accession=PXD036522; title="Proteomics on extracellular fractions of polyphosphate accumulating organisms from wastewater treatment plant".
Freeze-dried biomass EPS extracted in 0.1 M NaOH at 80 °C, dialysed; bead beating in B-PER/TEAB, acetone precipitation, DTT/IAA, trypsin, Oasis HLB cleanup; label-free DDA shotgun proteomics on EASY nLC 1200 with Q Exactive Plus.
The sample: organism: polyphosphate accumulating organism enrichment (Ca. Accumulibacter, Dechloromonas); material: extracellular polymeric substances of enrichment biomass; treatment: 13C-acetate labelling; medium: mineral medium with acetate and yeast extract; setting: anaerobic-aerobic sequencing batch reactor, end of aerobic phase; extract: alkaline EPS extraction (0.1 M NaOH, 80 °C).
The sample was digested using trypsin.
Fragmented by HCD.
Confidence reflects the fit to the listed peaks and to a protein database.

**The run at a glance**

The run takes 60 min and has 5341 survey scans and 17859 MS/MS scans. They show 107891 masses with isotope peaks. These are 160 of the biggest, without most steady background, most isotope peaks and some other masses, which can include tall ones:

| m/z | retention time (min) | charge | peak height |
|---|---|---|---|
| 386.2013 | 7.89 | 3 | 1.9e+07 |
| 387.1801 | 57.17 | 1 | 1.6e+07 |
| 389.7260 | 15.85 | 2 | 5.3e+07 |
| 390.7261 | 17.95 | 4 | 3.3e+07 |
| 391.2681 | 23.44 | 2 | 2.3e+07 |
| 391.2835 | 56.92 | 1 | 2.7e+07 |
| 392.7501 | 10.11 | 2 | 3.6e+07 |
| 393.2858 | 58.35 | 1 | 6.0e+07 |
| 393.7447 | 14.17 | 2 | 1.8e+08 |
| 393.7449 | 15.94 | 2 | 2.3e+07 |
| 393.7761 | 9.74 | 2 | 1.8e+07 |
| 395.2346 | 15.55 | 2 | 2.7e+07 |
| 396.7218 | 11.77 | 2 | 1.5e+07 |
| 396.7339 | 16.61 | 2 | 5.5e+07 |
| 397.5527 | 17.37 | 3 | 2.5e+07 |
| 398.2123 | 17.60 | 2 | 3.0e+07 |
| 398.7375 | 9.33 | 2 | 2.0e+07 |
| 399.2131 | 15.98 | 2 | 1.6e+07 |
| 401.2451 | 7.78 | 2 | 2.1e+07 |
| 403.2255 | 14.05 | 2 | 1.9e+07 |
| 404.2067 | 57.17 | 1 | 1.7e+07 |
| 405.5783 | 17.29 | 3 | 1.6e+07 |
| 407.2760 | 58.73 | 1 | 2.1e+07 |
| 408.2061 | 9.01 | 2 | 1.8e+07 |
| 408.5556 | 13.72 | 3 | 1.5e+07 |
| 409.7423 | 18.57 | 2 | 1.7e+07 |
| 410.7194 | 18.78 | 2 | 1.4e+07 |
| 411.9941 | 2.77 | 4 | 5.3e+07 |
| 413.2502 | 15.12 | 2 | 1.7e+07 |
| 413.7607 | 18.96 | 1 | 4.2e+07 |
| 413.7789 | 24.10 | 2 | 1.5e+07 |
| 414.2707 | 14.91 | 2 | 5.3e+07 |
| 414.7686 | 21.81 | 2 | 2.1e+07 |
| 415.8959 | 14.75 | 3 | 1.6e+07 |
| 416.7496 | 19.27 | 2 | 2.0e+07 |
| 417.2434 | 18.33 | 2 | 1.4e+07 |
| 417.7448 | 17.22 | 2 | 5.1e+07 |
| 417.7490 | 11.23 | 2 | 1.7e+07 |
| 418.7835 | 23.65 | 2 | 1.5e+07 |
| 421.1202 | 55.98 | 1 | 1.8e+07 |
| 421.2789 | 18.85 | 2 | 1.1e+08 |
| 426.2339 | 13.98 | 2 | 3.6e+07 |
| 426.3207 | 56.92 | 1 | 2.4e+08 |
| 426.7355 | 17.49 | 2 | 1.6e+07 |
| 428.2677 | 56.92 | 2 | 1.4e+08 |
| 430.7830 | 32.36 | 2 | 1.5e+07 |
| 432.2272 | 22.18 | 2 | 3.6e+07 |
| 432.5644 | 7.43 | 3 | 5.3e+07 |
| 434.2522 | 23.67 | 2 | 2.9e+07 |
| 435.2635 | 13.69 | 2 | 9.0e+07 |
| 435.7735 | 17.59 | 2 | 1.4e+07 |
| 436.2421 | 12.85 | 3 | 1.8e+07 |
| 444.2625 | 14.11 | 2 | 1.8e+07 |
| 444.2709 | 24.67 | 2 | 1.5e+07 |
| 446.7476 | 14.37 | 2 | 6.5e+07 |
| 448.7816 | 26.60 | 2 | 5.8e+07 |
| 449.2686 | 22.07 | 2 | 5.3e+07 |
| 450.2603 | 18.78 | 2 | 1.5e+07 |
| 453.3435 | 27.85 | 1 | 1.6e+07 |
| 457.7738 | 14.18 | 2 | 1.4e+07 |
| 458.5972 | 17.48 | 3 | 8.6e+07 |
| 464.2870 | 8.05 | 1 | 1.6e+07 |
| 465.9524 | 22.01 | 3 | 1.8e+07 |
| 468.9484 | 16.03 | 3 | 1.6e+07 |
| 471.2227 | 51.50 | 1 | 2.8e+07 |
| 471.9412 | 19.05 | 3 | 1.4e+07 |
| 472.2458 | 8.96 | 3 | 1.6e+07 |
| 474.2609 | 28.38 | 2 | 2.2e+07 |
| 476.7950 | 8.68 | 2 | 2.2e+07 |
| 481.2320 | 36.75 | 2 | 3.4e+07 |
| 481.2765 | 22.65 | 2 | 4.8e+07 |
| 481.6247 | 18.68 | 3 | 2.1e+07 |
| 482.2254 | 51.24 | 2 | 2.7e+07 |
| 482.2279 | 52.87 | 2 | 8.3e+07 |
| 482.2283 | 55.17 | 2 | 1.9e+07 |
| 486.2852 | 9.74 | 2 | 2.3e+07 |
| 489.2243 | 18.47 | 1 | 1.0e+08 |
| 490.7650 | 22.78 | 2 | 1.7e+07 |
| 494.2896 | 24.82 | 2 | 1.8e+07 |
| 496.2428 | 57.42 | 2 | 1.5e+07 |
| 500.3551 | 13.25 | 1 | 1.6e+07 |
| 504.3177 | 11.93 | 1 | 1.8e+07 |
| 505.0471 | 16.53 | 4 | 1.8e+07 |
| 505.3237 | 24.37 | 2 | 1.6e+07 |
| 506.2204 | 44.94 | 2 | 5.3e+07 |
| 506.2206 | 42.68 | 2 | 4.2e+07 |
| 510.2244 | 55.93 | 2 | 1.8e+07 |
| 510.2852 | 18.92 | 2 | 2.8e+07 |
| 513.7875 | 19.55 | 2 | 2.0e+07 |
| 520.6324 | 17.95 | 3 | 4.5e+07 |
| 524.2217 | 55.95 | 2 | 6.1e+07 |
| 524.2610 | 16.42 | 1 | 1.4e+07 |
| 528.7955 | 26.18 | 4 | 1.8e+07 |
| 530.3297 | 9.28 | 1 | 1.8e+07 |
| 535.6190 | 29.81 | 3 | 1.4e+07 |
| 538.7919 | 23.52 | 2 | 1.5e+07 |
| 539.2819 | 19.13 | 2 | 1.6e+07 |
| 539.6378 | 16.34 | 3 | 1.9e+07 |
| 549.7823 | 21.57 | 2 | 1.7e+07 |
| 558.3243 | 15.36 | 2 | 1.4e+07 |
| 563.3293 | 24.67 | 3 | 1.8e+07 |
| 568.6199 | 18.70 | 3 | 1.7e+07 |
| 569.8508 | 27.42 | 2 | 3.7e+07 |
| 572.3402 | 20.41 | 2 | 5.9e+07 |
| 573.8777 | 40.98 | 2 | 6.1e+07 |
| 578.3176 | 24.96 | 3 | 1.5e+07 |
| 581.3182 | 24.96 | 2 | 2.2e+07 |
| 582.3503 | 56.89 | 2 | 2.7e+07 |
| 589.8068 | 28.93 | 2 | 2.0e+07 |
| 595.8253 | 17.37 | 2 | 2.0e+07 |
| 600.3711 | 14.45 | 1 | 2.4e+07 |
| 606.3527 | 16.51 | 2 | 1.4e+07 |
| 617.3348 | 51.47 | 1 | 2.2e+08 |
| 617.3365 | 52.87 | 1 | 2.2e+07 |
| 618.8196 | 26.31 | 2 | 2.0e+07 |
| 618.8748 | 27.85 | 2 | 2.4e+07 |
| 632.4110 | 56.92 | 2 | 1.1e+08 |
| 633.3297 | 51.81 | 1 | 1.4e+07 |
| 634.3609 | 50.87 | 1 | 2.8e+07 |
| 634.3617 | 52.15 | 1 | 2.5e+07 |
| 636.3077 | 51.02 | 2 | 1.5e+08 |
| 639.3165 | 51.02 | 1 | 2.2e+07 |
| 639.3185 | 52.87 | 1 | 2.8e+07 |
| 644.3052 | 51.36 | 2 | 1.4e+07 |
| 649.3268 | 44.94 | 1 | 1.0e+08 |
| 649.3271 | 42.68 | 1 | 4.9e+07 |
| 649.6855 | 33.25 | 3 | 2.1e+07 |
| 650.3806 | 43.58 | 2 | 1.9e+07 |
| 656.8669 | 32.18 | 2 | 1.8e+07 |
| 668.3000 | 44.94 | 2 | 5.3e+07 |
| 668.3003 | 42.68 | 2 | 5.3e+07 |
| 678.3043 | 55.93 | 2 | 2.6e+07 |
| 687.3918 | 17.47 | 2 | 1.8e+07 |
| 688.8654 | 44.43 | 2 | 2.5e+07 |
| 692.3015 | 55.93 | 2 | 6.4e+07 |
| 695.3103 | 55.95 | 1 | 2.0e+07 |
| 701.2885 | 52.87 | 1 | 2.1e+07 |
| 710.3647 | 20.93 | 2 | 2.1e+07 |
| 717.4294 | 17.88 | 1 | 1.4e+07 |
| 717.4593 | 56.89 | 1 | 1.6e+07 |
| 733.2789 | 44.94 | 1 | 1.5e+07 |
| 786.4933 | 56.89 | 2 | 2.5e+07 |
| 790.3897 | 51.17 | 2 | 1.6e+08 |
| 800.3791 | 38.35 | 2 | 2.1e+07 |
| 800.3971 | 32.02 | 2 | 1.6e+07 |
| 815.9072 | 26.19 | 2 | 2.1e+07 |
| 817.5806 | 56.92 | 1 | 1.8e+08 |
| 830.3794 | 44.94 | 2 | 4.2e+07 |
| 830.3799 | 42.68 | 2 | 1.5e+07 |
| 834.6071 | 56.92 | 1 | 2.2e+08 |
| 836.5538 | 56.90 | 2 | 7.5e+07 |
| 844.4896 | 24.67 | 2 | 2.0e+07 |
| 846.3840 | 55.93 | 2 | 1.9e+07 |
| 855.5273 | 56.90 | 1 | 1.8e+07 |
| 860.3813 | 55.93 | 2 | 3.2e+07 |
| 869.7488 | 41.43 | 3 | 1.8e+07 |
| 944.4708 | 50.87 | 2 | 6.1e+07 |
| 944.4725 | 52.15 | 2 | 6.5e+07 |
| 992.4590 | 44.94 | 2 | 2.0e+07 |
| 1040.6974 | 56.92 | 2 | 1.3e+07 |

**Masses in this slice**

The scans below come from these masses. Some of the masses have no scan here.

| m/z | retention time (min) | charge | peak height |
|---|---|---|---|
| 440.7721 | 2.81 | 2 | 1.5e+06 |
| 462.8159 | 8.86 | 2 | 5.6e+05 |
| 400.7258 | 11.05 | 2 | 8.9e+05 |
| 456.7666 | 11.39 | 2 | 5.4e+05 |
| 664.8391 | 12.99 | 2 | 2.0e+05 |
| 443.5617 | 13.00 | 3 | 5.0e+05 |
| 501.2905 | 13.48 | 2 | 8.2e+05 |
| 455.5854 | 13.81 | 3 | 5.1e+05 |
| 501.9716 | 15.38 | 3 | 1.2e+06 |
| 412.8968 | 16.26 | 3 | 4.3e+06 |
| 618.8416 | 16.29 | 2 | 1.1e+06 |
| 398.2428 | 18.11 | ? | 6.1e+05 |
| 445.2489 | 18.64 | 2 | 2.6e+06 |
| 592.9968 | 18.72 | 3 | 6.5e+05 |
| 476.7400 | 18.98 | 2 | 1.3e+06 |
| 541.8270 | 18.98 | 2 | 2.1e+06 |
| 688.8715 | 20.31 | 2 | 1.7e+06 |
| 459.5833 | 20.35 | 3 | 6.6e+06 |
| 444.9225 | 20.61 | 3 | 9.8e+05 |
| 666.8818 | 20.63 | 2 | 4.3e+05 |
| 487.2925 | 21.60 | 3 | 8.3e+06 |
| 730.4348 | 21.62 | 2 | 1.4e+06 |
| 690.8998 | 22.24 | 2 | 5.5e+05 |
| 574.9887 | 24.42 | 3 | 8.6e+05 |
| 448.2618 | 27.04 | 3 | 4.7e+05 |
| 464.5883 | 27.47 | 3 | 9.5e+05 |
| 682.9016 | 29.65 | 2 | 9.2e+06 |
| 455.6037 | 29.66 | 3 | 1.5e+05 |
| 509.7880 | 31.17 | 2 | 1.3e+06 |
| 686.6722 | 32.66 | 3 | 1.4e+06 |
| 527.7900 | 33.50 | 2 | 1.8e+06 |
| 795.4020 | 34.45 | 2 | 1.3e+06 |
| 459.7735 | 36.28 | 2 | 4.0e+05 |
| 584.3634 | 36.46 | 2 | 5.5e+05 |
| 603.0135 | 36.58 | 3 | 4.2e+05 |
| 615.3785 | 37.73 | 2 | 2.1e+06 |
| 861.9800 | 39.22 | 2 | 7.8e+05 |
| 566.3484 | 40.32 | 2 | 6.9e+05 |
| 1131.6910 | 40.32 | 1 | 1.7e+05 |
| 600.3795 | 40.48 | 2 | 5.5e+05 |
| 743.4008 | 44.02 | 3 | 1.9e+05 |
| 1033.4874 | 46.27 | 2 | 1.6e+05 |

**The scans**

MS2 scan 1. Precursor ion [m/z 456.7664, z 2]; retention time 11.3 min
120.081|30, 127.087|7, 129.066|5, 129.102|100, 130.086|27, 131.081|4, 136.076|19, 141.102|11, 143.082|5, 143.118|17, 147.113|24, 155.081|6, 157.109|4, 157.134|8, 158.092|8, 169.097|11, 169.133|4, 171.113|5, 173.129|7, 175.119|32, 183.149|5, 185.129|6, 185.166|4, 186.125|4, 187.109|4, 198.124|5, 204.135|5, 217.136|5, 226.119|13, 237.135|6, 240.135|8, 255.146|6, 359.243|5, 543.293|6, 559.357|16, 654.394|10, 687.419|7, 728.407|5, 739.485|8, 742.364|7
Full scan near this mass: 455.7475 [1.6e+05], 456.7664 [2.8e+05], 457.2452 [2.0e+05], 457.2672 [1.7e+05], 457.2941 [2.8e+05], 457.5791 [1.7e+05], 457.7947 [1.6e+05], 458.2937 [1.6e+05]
Best hit: AGPQTVALR
Reliability: favoured, 80%
Matched peaks:
y1	175.119
y3	359.243
y5	559.357
y6	687.419
b2	129.066
b3	226.119
y1-H2O	157.109
y1-NH3	158.092
a3	198.124

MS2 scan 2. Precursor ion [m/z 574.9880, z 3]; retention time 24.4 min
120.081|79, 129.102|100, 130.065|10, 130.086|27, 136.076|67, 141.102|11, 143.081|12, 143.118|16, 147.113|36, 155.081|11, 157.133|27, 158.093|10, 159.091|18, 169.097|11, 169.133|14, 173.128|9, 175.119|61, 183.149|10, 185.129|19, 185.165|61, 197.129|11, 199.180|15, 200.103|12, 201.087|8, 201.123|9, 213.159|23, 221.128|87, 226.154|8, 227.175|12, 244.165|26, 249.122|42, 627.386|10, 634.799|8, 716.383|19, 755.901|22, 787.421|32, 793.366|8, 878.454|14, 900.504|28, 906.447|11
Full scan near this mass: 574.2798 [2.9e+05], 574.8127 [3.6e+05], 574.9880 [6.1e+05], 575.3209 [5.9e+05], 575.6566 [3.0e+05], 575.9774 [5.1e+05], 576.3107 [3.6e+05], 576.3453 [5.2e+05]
Best hit: VLAQAQDDRVPLLER
Reliability: uncertain, 60%
Matched peaks:
y1	175.119
y5	627.386
y13²⁺	755.901
b2	213.159
y1-NH3	158.093
a2	185.165

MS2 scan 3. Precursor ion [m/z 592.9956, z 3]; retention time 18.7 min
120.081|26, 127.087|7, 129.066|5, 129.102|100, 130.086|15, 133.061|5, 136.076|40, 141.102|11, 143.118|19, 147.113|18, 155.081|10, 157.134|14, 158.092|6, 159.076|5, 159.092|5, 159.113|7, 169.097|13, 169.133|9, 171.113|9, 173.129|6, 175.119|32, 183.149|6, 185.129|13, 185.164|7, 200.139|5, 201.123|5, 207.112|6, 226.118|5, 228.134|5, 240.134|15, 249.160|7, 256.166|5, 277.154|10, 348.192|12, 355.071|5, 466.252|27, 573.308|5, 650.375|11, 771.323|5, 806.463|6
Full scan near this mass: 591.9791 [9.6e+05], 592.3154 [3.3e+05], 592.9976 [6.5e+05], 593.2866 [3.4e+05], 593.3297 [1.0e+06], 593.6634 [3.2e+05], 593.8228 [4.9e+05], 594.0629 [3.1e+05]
Best hit: EKLGSTGLGQGVAIPHGR
Reliability: uncertain, 60%
Matched peaks:
y1	175.119
y4	466.252
y6	650.375
y8	806.463
y1-NH3	158.092
b2-H2O	240.134

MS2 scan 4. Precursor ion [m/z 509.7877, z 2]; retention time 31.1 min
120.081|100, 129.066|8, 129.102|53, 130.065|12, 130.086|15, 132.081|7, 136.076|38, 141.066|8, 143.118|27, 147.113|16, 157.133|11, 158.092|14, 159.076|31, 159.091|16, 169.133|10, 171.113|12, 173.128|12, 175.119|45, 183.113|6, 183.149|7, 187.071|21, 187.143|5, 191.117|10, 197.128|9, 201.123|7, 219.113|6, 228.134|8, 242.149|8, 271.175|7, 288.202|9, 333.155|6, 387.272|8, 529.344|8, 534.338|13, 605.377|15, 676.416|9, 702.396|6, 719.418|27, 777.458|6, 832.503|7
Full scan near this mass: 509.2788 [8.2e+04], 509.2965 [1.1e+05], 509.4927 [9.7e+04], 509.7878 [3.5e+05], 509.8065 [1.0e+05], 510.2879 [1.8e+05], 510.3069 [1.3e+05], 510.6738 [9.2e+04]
Best hit: DALNAFVIR
Reliability: secure, 99%
Matched peaks:
y1	175.119
y2	288.202
y3	387.272
y4	534.338
y5	605.377
y6	719.418
y7	832.503
b2	187.071
y1-NH3	158.092
y2-NH3	271.175
y6-NH3	702.396
a2	159.076
int(AF-CO)	191.117
int(AF)	219.113
int(LN)	228.134
int(NAF)	333.155
imm. F	120.081

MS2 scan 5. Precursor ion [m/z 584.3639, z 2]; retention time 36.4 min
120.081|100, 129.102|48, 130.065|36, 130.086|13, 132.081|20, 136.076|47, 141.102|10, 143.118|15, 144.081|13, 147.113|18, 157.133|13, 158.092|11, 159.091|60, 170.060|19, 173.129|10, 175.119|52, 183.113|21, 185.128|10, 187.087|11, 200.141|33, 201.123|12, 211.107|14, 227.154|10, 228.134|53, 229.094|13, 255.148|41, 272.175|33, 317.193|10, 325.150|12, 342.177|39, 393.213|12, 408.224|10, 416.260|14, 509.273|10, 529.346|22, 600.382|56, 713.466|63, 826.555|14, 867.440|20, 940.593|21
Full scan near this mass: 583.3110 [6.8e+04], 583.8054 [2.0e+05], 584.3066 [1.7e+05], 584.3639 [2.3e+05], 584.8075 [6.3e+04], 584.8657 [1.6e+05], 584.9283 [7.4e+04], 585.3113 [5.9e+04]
Best hit: LNNLLALVAAR
Reliability: secure, 99%
Matched peaks:
y1	175.119
y3	317.193
y4	416.260
y5	529.346
y6	600.382
y7	713.466
y8	826.555
y9	940.593
b2	228.134
b3	342.177
y1-NH3	158.092
b2-NH3	211.107
b3-NH3	325.150
a2	200.141

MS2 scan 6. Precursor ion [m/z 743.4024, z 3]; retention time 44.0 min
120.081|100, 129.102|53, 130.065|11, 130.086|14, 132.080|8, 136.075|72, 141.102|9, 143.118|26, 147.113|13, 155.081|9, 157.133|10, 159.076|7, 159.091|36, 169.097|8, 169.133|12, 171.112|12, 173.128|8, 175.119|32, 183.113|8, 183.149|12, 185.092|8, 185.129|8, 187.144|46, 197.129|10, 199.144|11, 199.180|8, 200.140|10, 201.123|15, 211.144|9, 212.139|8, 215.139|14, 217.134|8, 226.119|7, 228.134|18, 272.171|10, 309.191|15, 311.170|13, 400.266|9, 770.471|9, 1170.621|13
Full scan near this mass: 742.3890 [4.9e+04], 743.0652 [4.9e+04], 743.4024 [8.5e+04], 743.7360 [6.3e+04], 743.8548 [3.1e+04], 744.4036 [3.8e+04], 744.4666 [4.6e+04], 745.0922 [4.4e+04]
Best hit: TLGGWNITTIGDDIAWIKPR isolated at M+1
Reliability: probable, 90%
Matched peaks:
y1	175.119
y2	272.171
y3	400.266
y6	770.471
y10	1170.621
b2	215.139
b2-H2O	197.129
b4-H2O	311.170
a2	187.144
int(LGG)	228.134
imm. W	159.091

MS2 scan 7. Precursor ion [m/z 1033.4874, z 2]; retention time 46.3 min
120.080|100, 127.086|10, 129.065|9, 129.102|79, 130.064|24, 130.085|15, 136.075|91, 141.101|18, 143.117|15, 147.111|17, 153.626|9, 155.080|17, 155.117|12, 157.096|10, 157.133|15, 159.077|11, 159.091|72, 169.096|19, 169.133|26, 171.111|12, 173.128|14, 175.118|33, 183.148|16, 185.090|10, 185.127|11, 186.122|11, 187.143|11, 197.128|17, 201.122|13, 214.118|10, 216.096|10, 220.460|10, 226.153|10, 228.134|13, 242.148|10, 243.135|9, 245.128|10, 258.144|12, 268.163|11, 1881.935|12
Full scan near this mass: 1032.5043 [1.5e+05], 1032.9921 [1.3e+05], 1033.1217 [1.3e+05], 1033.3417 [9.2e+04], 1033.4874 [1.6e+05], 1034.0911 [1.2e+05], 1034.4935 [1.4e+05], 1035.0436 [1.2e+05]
Best hit: unknown

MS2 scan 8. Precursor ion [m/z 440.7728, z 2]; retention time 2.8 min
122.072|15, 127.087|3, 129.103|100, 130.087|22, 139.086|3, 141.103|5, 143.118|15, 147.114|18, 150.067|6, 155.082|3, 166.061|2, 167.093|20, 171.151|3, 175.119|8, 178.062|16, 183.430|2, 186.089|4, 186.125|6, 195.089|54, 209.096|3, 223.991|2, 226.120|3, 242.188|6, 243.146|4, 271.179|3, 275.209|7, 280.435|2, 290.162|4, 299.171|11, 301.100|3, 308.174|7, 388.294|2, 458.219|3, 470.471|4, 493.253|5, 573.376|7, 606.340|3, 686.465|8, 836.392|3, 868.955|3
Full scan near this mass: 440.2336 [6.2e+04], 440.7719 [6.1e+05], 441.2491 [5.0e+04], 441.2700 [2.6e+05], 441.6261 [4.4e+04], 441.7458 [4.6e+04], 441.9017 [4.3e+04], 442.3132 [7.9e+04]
Best hit: GHLGQIKK
Reliability: secure, 99%
Matched peaks:
y1	147.114
y2	275.209
y3	388.294
y5	573.376
y6	686.465
b2	195.089
b3	308.174
b5	493.253
b6	606.340
y1-H2O	129.103
y1-NH3	130.087
b3-H2O	290.162
a2	167.093
int(LGQ)	299.171

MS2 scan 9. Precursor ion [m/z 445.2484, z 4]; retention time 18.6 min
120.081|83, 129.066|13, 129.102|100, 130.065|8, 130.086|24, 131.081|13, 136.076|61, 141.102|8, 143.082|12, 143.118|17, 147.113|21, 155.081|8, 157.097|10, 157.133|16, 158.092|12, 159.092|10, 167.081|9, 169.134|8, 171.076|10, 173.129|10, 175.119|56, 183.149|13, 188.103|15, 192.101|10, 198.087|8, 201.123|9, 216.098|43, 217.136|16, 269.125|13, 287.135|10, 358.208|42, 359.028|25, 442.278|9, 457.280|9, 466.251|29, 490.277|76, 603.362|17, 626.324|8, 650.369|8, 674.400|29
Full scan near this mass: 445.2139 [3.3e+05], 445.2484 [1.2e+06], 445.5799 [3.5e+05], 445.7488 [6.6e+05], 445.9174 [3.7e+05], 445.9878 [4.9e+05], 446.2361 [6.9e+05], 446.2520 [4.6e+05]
Best hit: EKLGSTGLGQGVAIPHGR isolated at M+1
Reliability: outside chance, 25%
Other contenders: AMPYALRNLLRNAFK, outside chance, 20%
Matched peaks, assuming the first:
y1	175.119
y4	466.251
y6	650.369
y1-NH3	158.092

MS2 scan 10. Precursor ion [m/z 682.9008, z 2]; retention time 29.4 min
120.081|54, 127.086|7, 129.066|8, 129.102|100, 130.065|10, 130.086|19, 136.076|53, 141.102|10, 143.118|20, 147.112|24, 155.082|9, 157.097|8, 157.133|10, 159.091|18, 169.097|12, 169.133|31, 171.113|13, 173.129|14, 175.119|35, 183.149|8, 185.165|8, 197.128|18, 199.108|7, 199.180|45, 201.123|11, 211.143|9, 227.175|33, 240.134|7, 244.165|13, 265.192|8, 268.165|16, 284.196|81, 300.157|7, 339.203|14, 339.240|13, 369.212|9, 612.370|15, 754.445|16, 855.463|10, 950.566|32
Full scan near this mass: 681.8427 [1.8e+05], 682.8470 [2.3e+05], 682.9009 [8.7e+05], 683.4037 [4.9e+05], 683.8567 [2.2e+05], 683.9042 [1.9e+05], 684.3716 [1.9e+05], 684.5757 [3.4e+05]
Best hit: ILGMPVAAPVATPK
Reliability: secure, 99%
Matched peaks:
y1	147.112
y2	244.165
y6	612.370
y8	754.445
y10	950.566
b2	227.175
b3	284.196
y1-H2O	129.102
y1-NH3	130.086
y8-NH3²⁺	369.212
a2	199.180
int(AAP)	240.134
int(PVA)	268.165
int(PVAA)	339.203

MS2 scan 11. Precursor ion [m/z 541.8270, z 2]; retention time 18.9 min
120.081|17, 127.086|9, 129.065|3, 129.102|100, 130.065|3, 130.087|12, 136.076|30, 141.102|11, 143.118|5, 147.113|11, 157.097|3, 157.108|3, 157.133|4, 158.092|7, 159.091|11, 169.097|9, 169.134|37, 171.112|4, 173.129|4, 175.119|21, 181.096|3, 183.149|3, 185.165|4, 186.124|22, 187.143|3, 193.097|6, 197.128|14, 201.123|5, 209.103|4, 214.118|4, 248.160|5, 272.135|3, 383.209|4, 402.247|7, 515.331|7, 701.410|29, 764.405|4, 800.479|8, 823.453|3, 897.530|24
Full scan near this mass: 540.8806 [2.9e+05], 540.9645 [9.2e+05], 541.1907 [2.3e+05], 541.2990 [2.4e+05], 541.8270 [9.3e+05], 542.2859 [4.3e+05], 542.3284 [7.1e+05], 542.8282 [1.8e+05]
Best hit: GKPVWIINR
Reliability: secure, 99%
Matched peaks:
y1	175.119
y3	402.247
y4	515.331
y5	701.410
y6	800.479
y7	897.530
b2	186.124
y1-H2O	157.108
y1-NH3	158.092
y2-NH3	272.135
b2-NH3	169.097
int(PVW)	383.209
imm. W	159.091

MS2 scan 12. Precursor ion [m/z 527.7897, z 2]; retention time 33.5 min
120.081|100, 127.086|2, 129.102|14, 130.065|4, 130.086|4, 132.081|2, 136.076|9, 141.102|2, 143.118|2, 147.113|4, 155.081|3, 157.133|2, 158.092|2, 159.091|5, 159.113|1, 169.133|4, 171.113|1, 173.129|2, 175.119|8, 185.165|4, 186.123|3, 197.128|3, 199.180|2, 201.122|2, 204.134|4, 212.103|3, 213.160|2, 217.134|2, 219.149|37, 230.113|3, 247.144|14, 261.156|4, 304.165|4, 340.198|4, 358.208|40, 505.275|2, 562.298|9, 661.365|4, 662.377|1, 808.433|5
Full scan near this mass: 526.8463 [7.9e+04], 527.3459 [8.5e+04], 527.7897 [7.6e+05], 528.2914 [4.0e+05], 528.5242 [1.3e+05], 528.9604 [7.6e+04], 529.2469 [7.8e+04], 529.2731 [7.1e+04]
Best hit: FVFVGFPGGK
Reliability: secure, 99%
Matched peaks:
y1	147.113
y2	204.134
y3	261.156
y4	358.208
y5	505.275
y6	562.298
y7	661.365
y8	808.433
b2	247.144
y1-H2O	129.102
y1-NH3	130.086
y2-H2O	186.123
y4-H2O	340.198
a2	219.149
int(PG-CO)	127.086
int(PG)	155.081
int(PGG)	212.103
int(FVG)	304.165
imm. F	120.081

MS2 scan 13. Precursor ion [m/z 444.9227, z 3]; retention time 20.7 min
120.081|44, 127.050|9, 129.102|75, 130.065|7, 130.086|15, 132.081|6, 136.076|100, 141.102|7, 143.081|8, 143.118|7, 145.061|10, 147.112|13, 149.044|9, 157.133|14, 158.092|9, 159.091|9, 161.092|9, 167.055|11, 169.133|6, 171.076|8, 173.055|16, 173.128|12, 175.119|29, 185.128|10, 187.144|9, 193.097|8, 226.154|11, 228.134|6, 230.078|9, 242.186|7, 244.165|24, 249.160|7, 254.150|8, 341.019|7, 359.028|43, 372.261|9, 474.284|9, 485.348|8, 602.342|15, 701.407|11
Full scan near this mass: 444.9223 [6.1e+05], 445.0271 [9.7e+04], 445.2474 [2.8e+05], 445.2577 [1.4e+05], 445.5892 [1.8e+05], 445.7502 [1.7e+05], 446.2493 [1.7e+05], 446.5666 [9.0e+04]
Best hit: DGGYIAGTIIKPK
Reliability: secure, 99%
Matched peaks:
y1	147.112
y2	244.165
y3	372.261
y4	485.348
b2	173.055
b3	230.078
y1-H2O	129.102
y1-NH3	130.086
y2-H2O	226.154
a2	145.061
imm. Y	136.076

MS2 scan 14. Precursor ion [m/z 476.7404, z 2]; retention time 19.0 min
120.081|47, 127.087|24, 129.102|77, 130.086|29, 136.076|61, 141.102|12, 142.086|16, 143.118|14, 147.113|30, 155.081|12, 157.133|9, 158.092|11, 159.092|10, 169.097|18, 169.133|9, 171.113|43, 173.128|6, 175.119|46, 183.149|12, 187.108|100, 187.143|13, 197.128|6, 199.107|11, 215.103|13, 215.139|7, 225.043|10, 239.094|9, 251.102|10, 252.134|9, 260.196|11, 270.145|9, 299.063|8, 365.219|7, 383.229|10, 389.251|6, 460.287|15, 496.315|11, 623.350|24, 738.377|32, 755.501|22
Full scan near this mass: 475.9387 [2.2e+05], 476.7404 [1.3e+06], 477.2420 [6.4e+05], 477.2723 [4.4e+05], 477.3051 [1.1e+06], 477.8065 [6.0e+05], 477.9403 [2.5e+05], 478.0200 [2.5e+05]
Best hit: DVDYATLR
Reliability: secure, 99%
Matched peaks:
y1	175.119
y3	389.251
y4	460.287
y5	623.350
y6	738.377
b2	215.103
y1-NH3	158.092
a2	187.108
imm. Y	136.076

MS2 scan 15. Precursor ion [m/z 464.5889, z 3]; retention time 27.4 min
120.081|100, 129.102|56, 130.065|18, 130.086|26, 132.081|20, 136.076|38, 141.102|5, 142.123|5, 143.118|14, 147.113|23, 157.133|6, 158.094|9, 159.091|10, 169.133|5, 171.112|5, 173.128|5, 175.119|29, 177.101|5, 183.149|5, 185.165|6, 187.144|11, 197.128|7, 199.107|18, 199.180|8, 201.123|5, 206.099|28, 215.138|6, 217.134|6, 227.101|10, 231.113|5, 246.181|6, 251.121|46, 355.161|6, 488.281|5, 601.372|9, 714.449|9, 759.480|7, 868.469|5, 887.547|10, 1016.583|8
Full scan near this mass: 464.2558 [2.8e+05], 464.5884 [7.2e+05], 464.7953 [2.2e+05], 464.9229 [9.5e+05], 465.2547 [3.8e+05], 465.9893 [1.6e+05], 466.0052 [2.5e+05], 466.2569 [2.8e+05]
Best hit: MFPEQIRPFVK
Reliability: secure, 99%
Matched peaks:
y1	147.113
y2	246.181
y3²⁺	197.128
y6	759.480
y7	887.547
y8	1016.583
y1-H2O	129.102
y1-NH3	130.086
a2	251.121
int(PEQ)	355.161
imm. F	120.081

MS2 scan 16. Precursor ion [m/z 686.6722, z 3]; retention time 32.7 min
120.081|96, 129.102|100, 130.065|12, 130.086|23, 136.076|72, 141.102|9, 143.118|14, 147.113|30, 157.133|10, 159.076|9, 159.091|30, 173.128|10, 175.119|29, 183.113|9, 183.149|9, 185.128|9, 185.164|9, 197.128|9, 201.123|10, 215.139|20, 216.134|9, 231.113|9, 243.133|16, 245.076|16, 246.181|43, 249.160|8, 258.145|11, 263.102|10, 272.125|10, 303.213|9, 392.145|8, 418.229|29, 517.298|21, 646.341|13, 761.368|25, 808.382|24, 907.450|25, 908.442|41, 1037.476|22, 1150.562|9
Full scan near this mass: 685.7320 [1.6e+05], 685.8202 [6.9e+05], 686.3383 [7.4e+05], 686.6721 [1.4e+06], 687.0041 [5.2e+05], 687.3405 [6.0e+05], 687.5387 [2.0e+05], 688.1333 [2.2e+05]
Best hit: SKYDGVTGVIEFDEVGDVK isolated at M+1
Reliability: secure, 99%
Matched peaks:
y1	147.113
y2	246.181
y4	418.229
y5	517.298
y6	646.341
y7	761.368
y8	908.442
y9	1037.476
y10	1150.562
b2	216.134
b8	808.382
b9	907.450
y1-H2O	129.102
y1-NH3	130.086
int(TG)	159.076
int(VT-CO)	173.128
int(VT-H2O)	183.113
int(VT)	201.123
int(IE-CO)	215.139
int(IE)	243.133
int(DE)	245.076
int(GVT)	258.145
int(FD)	263.102
int(DGV)	272.125
int(EFD)	392.145
imm. F	120.081
imm. Y	136.076

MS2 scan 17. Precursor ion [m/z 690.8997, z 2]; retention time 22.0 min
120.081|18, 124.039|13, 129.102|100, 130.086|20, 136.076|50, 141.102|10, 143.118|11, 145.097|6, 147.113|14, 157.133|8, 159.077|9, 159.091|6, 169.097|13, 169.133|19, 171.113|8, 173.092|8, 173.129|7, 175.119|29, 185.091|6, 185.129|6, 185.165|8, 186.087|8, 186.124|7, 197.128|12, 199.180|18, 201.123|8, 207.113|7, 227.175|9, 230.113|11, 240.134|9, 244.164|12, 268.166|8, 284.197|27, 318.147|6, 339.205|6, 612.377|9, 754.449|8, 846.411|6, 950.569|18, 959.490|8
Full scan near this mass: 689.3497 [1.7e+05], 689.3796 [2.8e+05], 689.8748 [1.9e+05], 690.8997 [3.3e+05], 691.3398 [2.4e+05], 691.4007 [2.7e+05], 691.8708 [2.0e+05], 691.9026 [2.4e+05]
Relative to scan 10, the neutral mass is about 16.00 Da heavier. Shared peaks include that scan's b2, b3, y1, y2, y6, y8 and y10.
Best hit: ILGM[+15.9949]PVAAPVATPK
Reliability: secure, 99%
Matched peaks:
y1	147.113
y2	244.164
y6	612.377
y8	754.449
y10	950.569
b2	227.175
b3	284.197
y1-H2O	129.102
y1-NH3	130.086
a2	199.180
int(AAP)	240.134
int(PVA)	268.166
int(LGM[+15.9949])	318.147
int(PVAA)	339.205

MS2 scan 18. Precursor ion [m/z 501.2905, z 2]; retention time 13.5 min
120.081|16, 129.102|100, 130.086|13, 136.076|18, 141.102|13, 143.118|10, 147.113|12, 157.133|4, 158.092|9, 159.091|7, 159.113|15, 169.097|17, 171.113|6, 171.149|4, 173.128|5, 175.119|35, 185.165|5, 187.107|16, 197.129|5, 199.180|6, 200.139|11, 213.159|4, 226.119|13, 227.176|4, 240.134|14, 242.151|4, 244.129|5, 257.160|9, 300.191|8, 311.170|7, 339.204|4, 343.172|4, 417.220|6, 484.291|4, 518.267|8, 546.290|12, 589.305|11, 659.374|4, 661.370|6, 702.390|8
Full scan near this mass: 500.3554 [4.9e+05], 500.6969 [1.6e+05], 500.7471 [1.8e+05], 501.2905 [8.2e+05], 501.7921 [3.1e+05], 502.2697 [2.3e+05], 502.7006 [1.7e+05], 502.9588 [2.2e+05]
Best hit: SVIIATGGAGR
Reliability: secure, 99%
Matched peaks:
y1	175.119
y5	417.220
y6	518.267
y7	589.305
y8	702.390
b2	187.107
b3	300.191
y1-NH3	158.092
y4-NH3	343.172
b2-H2O	169.097
a2	159.113

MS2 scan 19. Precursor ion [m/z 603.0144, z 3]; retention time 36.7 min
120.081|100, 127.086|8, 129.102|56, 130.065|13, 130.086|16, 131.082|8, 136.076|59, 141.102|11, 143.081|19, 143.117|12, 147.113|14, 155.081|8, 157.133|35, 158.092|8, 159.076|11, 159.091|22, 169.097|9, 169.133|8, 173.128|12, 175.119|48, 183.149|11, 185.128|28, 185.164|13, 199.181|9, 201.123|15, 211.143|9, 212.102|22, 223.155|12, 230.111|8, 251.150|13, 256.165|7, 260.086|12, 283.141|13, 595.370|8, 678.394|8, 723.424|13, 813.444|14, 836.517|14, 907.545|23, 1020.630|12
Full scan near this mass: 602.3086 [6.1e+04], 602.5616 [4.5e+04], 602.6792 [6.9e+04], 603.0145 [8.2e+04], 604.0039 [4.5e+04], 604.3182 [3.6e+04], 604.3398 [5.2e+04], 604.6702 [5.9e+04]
Best hit: AASALSGDLLALQAHVIR isolated at M+1
Reliability: probable, 90%
Matched peaks:
y1	175.119
y5	595.370
y6	723.424
y7	836.517
y8	907.545
y9	1020.630
b2	143.081
b3	230.111
y1-NH3	158.092
b3-H2O	212.102
b4-H2O	283.141
int(SGD)	260.086

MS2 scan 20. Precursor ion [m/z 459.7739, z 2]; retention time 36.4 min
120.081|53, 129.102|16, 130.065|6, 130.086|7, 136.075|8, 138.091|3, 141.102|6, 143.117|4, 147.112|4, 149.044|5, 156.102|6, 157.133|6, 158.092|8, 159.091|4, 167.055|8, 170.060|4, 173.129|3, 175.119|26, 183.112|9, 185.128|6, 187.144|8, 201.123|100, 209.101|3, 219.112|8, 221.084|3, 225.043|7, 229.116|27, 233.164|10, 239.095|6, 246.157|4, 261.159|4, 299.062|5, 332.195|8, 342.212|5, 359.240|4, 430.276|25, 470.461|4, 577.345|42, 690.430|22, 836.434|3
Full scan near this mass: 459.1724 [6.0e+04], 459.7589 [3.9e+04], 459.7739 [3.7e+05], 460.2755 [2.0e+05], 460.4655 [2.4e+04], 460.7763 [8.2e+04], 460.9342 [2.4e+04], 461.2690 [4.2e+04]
Best hit: DLLFALAR
Reliability: secure, 99%
Matched peaks:
y1	175.119
y2	246.157
y3	359.240
y4	430.276
y5	577.345
y6	690.430
b2	229.116
y1-NH3	158.092
y3-NH3	342.212
a2	201.123
int(AL-CO)	157.133
int(AL)	185.128
int(FA)	219.112
int(LF-CO)	233.164
int(LF)	261.159
int(LFA)	332.195
imm. F	120.081

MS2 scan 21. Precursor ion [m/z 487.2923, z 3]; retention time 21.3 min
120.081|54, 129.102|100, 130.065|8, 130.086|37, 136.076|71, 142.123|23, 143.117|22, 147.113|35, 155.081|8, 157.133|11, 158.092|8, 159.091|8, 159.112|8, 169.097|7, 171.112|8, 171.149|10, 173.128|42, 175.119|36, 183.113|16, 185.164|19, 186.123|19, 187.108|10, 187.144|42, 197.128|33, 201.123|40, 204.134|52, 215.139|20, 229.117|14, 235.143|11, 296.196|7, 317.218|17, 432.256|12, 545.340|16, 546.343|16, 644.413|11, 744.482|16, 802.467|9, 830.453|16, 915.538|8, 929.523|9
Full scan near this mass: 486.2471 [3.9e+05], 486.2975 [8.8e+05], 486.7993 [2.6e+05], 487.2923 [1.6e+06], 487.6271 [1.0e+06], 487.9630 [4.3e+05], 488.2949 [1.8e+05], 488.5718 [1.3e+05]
Best hit: ITVYSARPGVVIGK
Reliability: probable, 90%
Matched peaks:
y1	147.113
y2	204.134
y3	317.218
y3²⁺	159.112
b2	215.139
y1-H2O	129.102
y1-NH3	130.086
y2-H2O	186.123
y2-NH3	187.108
b2-H2O	197.128
b3-H2O	296.196
a2	187.144
imm. Y	136.076

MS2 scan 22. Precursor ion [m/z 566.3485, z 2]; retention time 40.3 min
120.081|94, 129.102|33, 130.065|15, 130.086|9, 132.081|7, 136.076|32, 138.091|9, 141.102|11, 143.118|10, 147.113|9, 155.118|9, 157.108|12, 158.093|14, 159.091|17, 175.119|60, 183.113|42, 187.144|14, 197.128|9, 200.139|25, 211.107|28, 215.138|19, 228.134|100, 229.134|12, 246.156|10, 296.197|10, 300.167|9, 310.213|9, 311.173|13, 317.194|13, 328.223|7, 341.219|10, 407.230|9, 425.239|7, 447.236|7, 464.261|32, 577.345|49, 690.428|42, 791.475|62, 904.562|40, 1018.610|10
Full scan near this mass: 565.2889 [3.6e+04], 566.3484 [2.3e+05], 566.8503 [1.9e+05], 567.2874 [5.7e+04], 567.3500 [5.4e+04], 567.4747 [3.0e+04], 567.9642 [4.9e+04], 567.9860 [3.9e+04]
Best hit: LNLTLLFAAR
Reliability: secure, 99%
Matched peaks:
y1	175.119
y2	246.156
y3	317.194
y4	464.261
y5	577.345
y6	690.428
y7	791.475
y8	904.562
y9	1018.610
b2	228.134
b3	341.219
y1-H2O	157.108
y1-NH3	158.093
y3-NH3	300.167
y4-NH3	447.236
b2-NH3	211.107
b4-NH3	425.239
a2	200.139
int(LT-CO)	187.144
int(LT-H2O)	197.128
int(LT)	215.138
int(LTL-H2O)	310.213
int(LTL)	328.223
imm. F	120.081

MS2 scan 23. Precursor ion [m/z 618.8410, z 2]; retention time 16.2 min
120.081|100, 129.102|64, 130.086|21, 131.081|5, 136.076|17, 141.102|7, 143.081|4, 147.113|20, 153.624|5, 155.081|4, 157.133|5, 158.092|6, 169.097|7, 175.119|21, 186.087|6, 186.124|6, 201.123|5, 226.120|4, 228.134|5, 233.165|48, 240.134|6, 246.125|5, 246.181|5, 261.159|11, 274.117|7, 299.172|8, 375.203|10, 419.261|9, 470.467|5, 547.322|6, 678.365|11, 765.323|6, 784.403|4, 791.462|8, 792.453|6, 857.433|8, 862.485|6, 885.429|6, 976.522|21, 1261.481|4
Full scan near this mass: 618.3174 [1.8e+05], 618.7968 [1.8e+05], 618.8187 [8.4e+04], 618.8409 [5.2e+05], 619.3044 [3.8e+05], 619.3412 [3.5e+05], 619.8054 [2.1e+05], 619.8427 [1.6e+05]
Best hit: FINAIMQSGKK
Reliability: secure, 99%
Matched peaks:
y1	147.113
y4	419.261
y5	547.322
y6	678.365
y8	862.485
y9	976.522
b2	261.159
b3	375.203
y1-H2O	129.102
y1-NH3	130.086
a2	233.165
int(NA-CO)	158.092
int(NA)	186.087
int(GK)	186.124
int(IN)	228.134
int(INA)	299.172
imm. F	120.081

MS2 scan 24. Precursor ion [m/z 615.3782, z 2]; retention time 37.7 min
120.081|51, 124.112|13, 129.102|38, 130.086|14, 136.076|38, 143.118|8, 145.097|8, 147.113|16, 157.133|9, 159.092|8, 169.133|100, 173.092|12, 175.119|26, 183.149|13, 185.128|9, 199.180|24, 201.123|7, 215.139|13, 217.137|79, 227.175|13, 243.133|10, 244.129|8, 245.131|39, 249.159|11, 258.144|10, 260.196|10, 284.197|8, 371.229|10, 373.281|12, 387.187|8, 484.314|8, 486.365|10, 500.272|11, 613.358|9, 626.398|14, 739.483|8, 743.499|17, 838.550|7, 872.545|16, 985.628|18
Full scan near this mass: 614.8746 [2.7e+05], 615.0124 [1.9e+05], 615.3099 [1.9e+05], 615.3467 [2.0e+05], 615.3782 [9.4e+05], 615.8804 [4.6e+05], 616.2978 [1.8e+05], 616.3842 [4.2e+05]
Best hit: LMIESGIILLK
Reliability: secure, 99%
Matched peaks:
y1	147.113
y2	260.196
y3	373.281
y4	486.365
y7	743.499
y8	872.545
y9	985.628
b2	245.131
y1-H2O	129.102
y1-NH3	130.086
y9-H2O²⁺	484.314
a2	217.137
int(SGI)	258.144
int(GII)	284.197
int(SGII)	371.229
int(IESG)	387.187

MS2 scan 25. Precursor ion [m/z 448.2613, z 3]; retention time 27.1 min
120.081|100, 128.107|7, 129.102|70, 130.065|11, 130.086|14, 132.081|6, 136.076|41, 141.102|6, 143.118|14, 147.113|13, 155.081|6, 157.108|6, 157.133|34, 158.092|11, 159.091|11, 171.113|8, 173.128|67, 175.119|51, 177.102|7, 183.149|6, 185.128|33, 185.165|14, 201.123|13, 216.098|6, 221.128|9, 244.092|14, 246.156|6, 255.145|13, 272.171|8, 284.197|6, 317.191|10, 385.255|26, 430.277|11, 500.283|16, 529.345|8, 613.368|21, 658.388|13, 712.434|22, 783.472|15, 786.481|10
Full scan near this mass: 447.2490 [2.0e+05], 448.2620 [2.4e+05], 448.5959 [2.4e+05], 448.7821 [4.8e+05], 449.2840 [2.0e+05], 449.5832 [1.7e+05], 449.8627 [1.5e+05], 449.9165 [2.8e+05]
Best hit: SLNEIKEVLAAR
Reliability: secure, 99%
Matched peaks:
y1	175.119
y2	246.156
y3	317.191
y4	430.277
y5	529.345
y6	658.388
y7	786.481
b2	201.123
y1-H2O	157.108
y1-NH3	158.092
a2	173.128
int(VLA)	284.197

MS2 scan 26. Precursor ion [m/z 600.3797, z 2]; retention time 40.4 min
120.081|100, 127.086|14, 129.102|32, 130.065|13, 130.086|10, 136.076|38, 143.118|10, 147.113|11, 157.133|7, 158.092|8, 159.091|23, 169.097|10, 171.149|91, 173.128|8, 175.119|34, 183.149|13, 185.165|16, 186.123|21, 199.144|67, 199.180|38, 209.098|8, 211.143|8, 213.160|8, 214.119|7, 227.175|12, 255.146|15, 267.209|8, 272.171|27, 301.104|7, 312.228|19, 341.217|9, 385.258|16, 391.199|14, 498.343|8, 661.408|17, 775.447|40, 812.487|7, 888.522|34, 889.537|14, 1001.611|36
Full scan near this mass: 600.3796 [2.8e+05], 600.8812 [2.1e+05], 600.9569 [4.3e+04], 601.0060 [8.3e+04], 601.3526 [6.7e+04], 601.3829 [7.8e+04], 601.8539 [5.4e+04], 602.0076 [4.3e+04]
Best hit: VVLLNYLLPR
Reliability: secure, 99%
Matched peaks:
y1	175.119
y2	272.171
y3	385.258
y4	498.343
y5	661.408
y6	775.447
y7	888.522
y8	1001.611
b2	199.144
b3	312.228
y1-NH3	158.092
y2-NH3	255.146
a2	171.149
int(LP-CO)	183.149
int(VL-CO)	185.165
int(LL-CO)	199.180
int(LP)	211.143
int(VL)	213.160
int(LL)	227.175
int(LLN)	341.217
int(LNY)	391.199
imm. Y	136.076

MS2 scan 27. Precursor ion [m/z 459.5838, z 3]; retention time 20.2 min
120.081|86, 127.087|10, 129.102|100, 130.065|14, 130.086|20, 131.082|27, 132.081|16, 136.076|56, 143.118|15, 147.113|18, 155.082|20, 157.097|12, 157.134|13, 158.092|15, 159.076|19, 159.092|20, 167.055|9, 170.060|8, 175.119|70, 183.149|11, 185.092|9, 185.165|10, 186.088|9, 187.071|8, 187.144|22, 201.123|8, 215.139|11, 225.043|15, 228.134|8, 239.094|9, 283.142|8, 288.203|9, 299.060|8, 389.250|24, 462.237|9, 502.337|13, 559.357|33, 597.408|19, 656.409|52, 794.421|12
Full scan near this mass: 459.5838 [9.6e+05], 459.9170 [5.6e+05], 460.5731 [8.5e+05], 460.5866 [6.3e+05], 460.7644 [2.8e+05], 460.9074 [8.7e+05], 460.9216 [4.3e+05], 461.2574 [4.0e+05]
Best hit: FKGEMQPGITLR
Reliability: secure, 99%
Matched peaks:
y1	175.119
y2	288.203
y3	389.250
y4	502.337
y5	559.357
y6	656.409
b4	462.237
y1-NH3	158.092
int(QPG)	283.142
imm. F	120.081

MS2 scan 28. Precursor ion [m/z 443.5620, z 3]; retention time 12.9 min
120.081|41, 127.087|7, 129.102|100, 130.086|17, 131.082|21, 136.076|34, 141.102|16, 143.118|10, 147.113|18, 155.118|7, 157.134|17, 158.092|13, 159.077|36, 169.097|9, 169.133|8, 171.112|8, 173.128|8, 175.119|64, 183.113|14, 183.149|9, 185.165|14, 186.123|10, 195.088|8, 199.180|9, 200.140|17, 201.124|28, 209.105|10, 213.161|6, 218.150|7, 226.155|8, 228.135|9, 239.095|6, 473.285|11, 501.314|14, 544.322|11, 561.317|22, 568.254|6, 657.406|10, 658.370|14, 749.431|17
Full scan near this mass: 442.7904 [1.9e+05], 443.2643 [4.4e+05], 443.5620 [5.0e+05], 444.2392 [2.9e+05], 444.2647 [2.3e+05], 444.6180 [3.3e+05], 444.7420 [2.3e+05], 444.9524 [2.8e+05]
Best hit: AHGSTNPYNIVR
Reliability: probable, 90%
Matched peaks:
y1	175.119
y4	501.314
b2	209.105
b6	568.254
y1-NH3	158.092
imm. Y	136.076

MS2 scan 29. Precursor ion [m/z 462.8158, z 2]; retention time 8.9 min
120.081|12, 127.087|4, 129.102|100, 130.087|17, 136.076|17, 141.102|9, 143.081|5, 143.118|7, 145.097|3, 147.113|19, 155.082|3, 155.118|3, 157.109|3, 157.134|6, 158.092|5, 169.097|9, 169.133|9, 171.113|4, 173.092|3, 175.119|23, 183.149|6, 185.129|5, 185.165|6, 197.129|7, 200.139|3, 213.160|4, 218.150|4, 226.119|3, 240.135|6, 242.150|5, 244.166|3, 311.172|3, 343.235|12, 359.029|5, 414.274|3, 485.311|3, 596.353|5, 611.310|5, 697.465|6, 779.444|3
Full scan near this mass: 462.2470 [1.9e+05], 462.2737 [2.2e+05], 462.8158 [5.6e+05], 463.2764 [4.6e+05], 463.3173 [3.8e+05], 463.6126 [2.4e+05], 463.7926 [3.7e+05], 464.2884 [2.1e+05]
Best hit: KVIVAAPVK
Reliability: secure, 99%
Matched peaks:
y1	147.113
y3	343.235
y4	414.274
y5	485.311
y7	697.465
y1-H2O	129.102
y1-NH3	130.087

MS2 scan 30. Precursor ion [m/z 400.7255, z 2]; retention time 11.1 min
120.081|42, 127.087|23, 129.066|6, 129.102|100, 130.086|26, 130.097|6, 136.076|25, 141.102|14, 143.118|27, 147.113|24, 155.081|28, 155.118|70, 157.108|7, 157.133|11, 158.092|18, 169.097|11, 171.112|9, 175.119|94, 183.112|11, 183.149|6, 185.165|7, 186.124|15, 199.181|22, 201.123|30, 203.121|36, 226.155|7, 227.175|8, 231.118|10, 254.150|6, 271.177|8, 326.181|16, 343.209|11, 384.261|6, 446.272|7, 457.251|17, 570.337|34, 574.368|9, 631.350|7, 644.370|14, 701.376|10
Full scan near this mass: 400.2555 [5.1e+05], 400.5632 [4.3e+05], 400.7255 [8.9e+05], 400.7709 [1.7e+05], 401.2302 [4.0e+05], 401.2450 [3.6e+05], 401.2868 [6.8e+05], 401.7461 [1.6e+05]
Best hit: VMLNPAR
Reliability: secure, 98%
Matched peaks:
y1	175.119
y3	343.209
y4	457.251
y5	570.337
y6	701.376
b2	231.118
y1-H2O	157.108
y1-NH3	158.092
y3-NH3	326.181
a2	203.121

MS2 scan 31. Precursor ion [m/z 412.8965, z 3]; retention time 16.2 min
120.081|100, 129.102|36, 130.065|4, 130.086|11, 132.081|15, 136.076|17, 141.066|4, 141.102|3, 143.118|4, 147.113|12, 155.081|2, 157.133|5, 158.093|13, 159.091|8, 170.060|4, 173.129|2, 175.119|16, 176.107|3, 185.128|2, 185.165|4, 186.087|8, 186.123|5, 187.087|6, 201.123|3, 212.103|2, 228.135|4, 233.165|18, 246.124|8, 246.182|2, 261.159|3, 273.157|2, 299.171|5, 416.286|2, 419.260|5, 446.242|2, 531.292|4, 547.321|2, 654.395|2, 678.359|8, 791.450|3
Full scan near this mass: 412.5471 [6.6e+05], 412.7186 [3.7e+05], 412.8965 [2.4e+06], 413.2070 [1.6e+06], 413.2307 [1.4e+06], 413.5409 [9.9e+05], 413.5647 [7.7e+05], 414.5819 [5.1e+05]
The same neutral mass as scan 23, at another charge and at about the same time. Recurring here: scan 23's b2, y1, y4, y5 and y6.
Best hit: FINAIMQSGKK
Reliability: secure, 99%
Matched peaks:
y1	147.113
y4	419.260
y5	547.321
y6	678.359
y7	791.450
b2	261.159
b4	446.242
y1-H2O	129.102
y1-NH3	130.086
a2	233.165
int(AI-CO)	157.133
int(NA-CO)	158.093
int(AI)	185.128
int(NA)	186.087
int(GK)	186.123
int(IN)	228.135
int(SGK)	273.157
int(INA)	299.171
imm. F	120.081

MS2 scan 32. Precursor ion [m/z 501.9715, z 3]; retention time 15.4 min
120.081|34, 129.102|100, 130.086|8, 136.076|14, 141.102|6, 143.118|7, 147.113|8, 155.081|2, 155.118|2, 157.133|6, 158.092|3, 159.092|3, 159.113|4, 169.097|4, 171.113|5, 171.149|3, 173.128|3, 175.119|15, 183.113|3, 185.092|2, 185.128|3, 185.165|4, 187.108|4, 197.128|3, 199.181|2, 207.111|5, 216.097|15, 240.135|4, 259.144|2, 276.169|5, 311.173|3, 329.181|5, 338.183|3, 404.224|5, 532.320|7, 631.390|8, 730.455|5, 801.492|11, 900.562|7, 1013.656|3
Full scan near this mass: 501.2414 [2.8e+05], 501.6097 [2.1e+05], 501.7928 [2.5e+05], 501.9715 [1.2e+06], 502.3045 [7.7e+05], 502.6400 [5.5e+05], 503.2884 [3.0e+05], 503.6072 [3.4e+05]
Best hit: FKSQIVAVVKQTR
Reliability: secure, 98%
Matched peaks:
y1	175.119
y3	404.224
y4	532.320
y5	631.390
y6	730.455
y7	801.492
y8	900.562
y9	1013.656
b2	276.169
y1-NH3	158.092
b2-NH3	259.144
int(SQI-H2O)	311.173
int(SQI)	329.181
imm. F	120.081

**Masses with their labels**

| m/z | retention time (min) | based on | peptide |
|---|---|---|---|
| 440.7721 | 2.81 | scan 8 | GHLGQIKK |
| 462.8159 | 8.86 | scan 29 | KVIVAAPVK |
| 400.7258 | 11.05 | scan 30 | VMLNPAR |
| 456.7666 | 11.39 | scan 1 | AGPQTVALR (uncertain) |
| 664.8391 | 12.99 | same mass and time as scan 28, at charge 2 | AHGSTNPYNIVR |
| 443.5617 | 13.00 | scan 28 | AHGSTNPYNIVR |
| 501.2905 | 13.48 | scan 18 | SVIIATGGAGR |
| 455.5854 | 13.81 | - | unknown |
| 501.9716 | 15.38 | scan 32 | FKSQIVAVVKQTR |
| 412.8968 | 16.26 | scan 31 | FINAIMQSGKK |
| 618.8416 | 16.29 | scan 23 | FINAIMQSGKK |
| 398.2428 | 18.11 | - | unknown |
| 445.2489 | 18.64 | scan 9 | EKLGSTGLGQGVAIPHGR isolated at M+1 (only a guess) |
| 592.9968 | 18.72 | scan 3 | EKLGSTGLGQGVAIPHGR (uncertain) |
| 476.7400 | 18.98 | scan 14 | DVDYATLR |
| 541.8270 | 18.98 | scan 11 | GKPVWIINR |
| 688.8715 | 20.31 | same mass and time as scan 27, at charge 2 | FKGEMQPGITLR |
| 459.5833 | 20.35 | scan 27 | FKGEMQPGITLR |
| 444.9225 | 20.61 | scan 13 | DGGYIAGTIIKPK |
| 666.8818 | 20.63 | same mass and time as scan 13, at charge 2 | DGGYIAGTIIKPK |
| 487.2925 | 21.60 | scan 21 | ITVYSARPGVVIGK |
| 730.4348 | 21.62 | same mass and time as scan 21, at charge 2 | ITVYSARPGVVIGK |
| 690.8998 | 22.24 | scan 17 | ILGM[+15.9949]PVAAPVATPK |
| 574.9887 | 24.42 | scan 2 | VLAQAQDDRVPLLER (uncertain) |
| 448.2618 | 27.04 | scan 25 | SLNEIKEVLAAR |
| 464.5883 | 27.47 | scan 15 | MFPEQIRPFVK |
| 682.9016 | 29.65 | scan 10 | ILGMPVAAPVATPK |
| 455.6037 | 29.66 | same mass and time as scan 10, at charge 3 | ILGMPVAAPVATPK |
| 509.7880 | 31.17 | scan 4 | DALNAFVIR |
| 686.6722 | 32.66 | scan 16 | SKYDGVTGVIEFDEVGDVK isolated at M+1 |
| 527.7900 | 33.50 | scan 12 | FVFVGFPGGK |
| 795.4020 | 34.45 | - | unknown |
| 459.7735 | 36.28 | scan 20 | DLLFALAR |
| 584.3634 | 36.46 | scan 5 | LNNLLALVAAR |
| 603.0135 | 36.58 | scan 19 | AASALSGDLLALQAHVIR isolated at M+1 |
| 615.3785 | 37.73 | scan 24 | LMIESGIILLK |
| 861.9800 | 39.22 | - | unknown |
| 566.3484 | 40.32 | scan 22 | LNLTLLFAAR |
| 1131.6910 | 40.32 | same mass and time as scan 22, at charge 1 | LNLTLLFAAR |
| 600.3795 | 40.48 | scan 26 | VVLLNYLLPR |
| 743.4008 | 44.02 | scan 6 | TLGGWNITTIGDDIAWIKPR isolated at M+1 |
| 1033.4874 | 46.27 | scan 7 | unknown |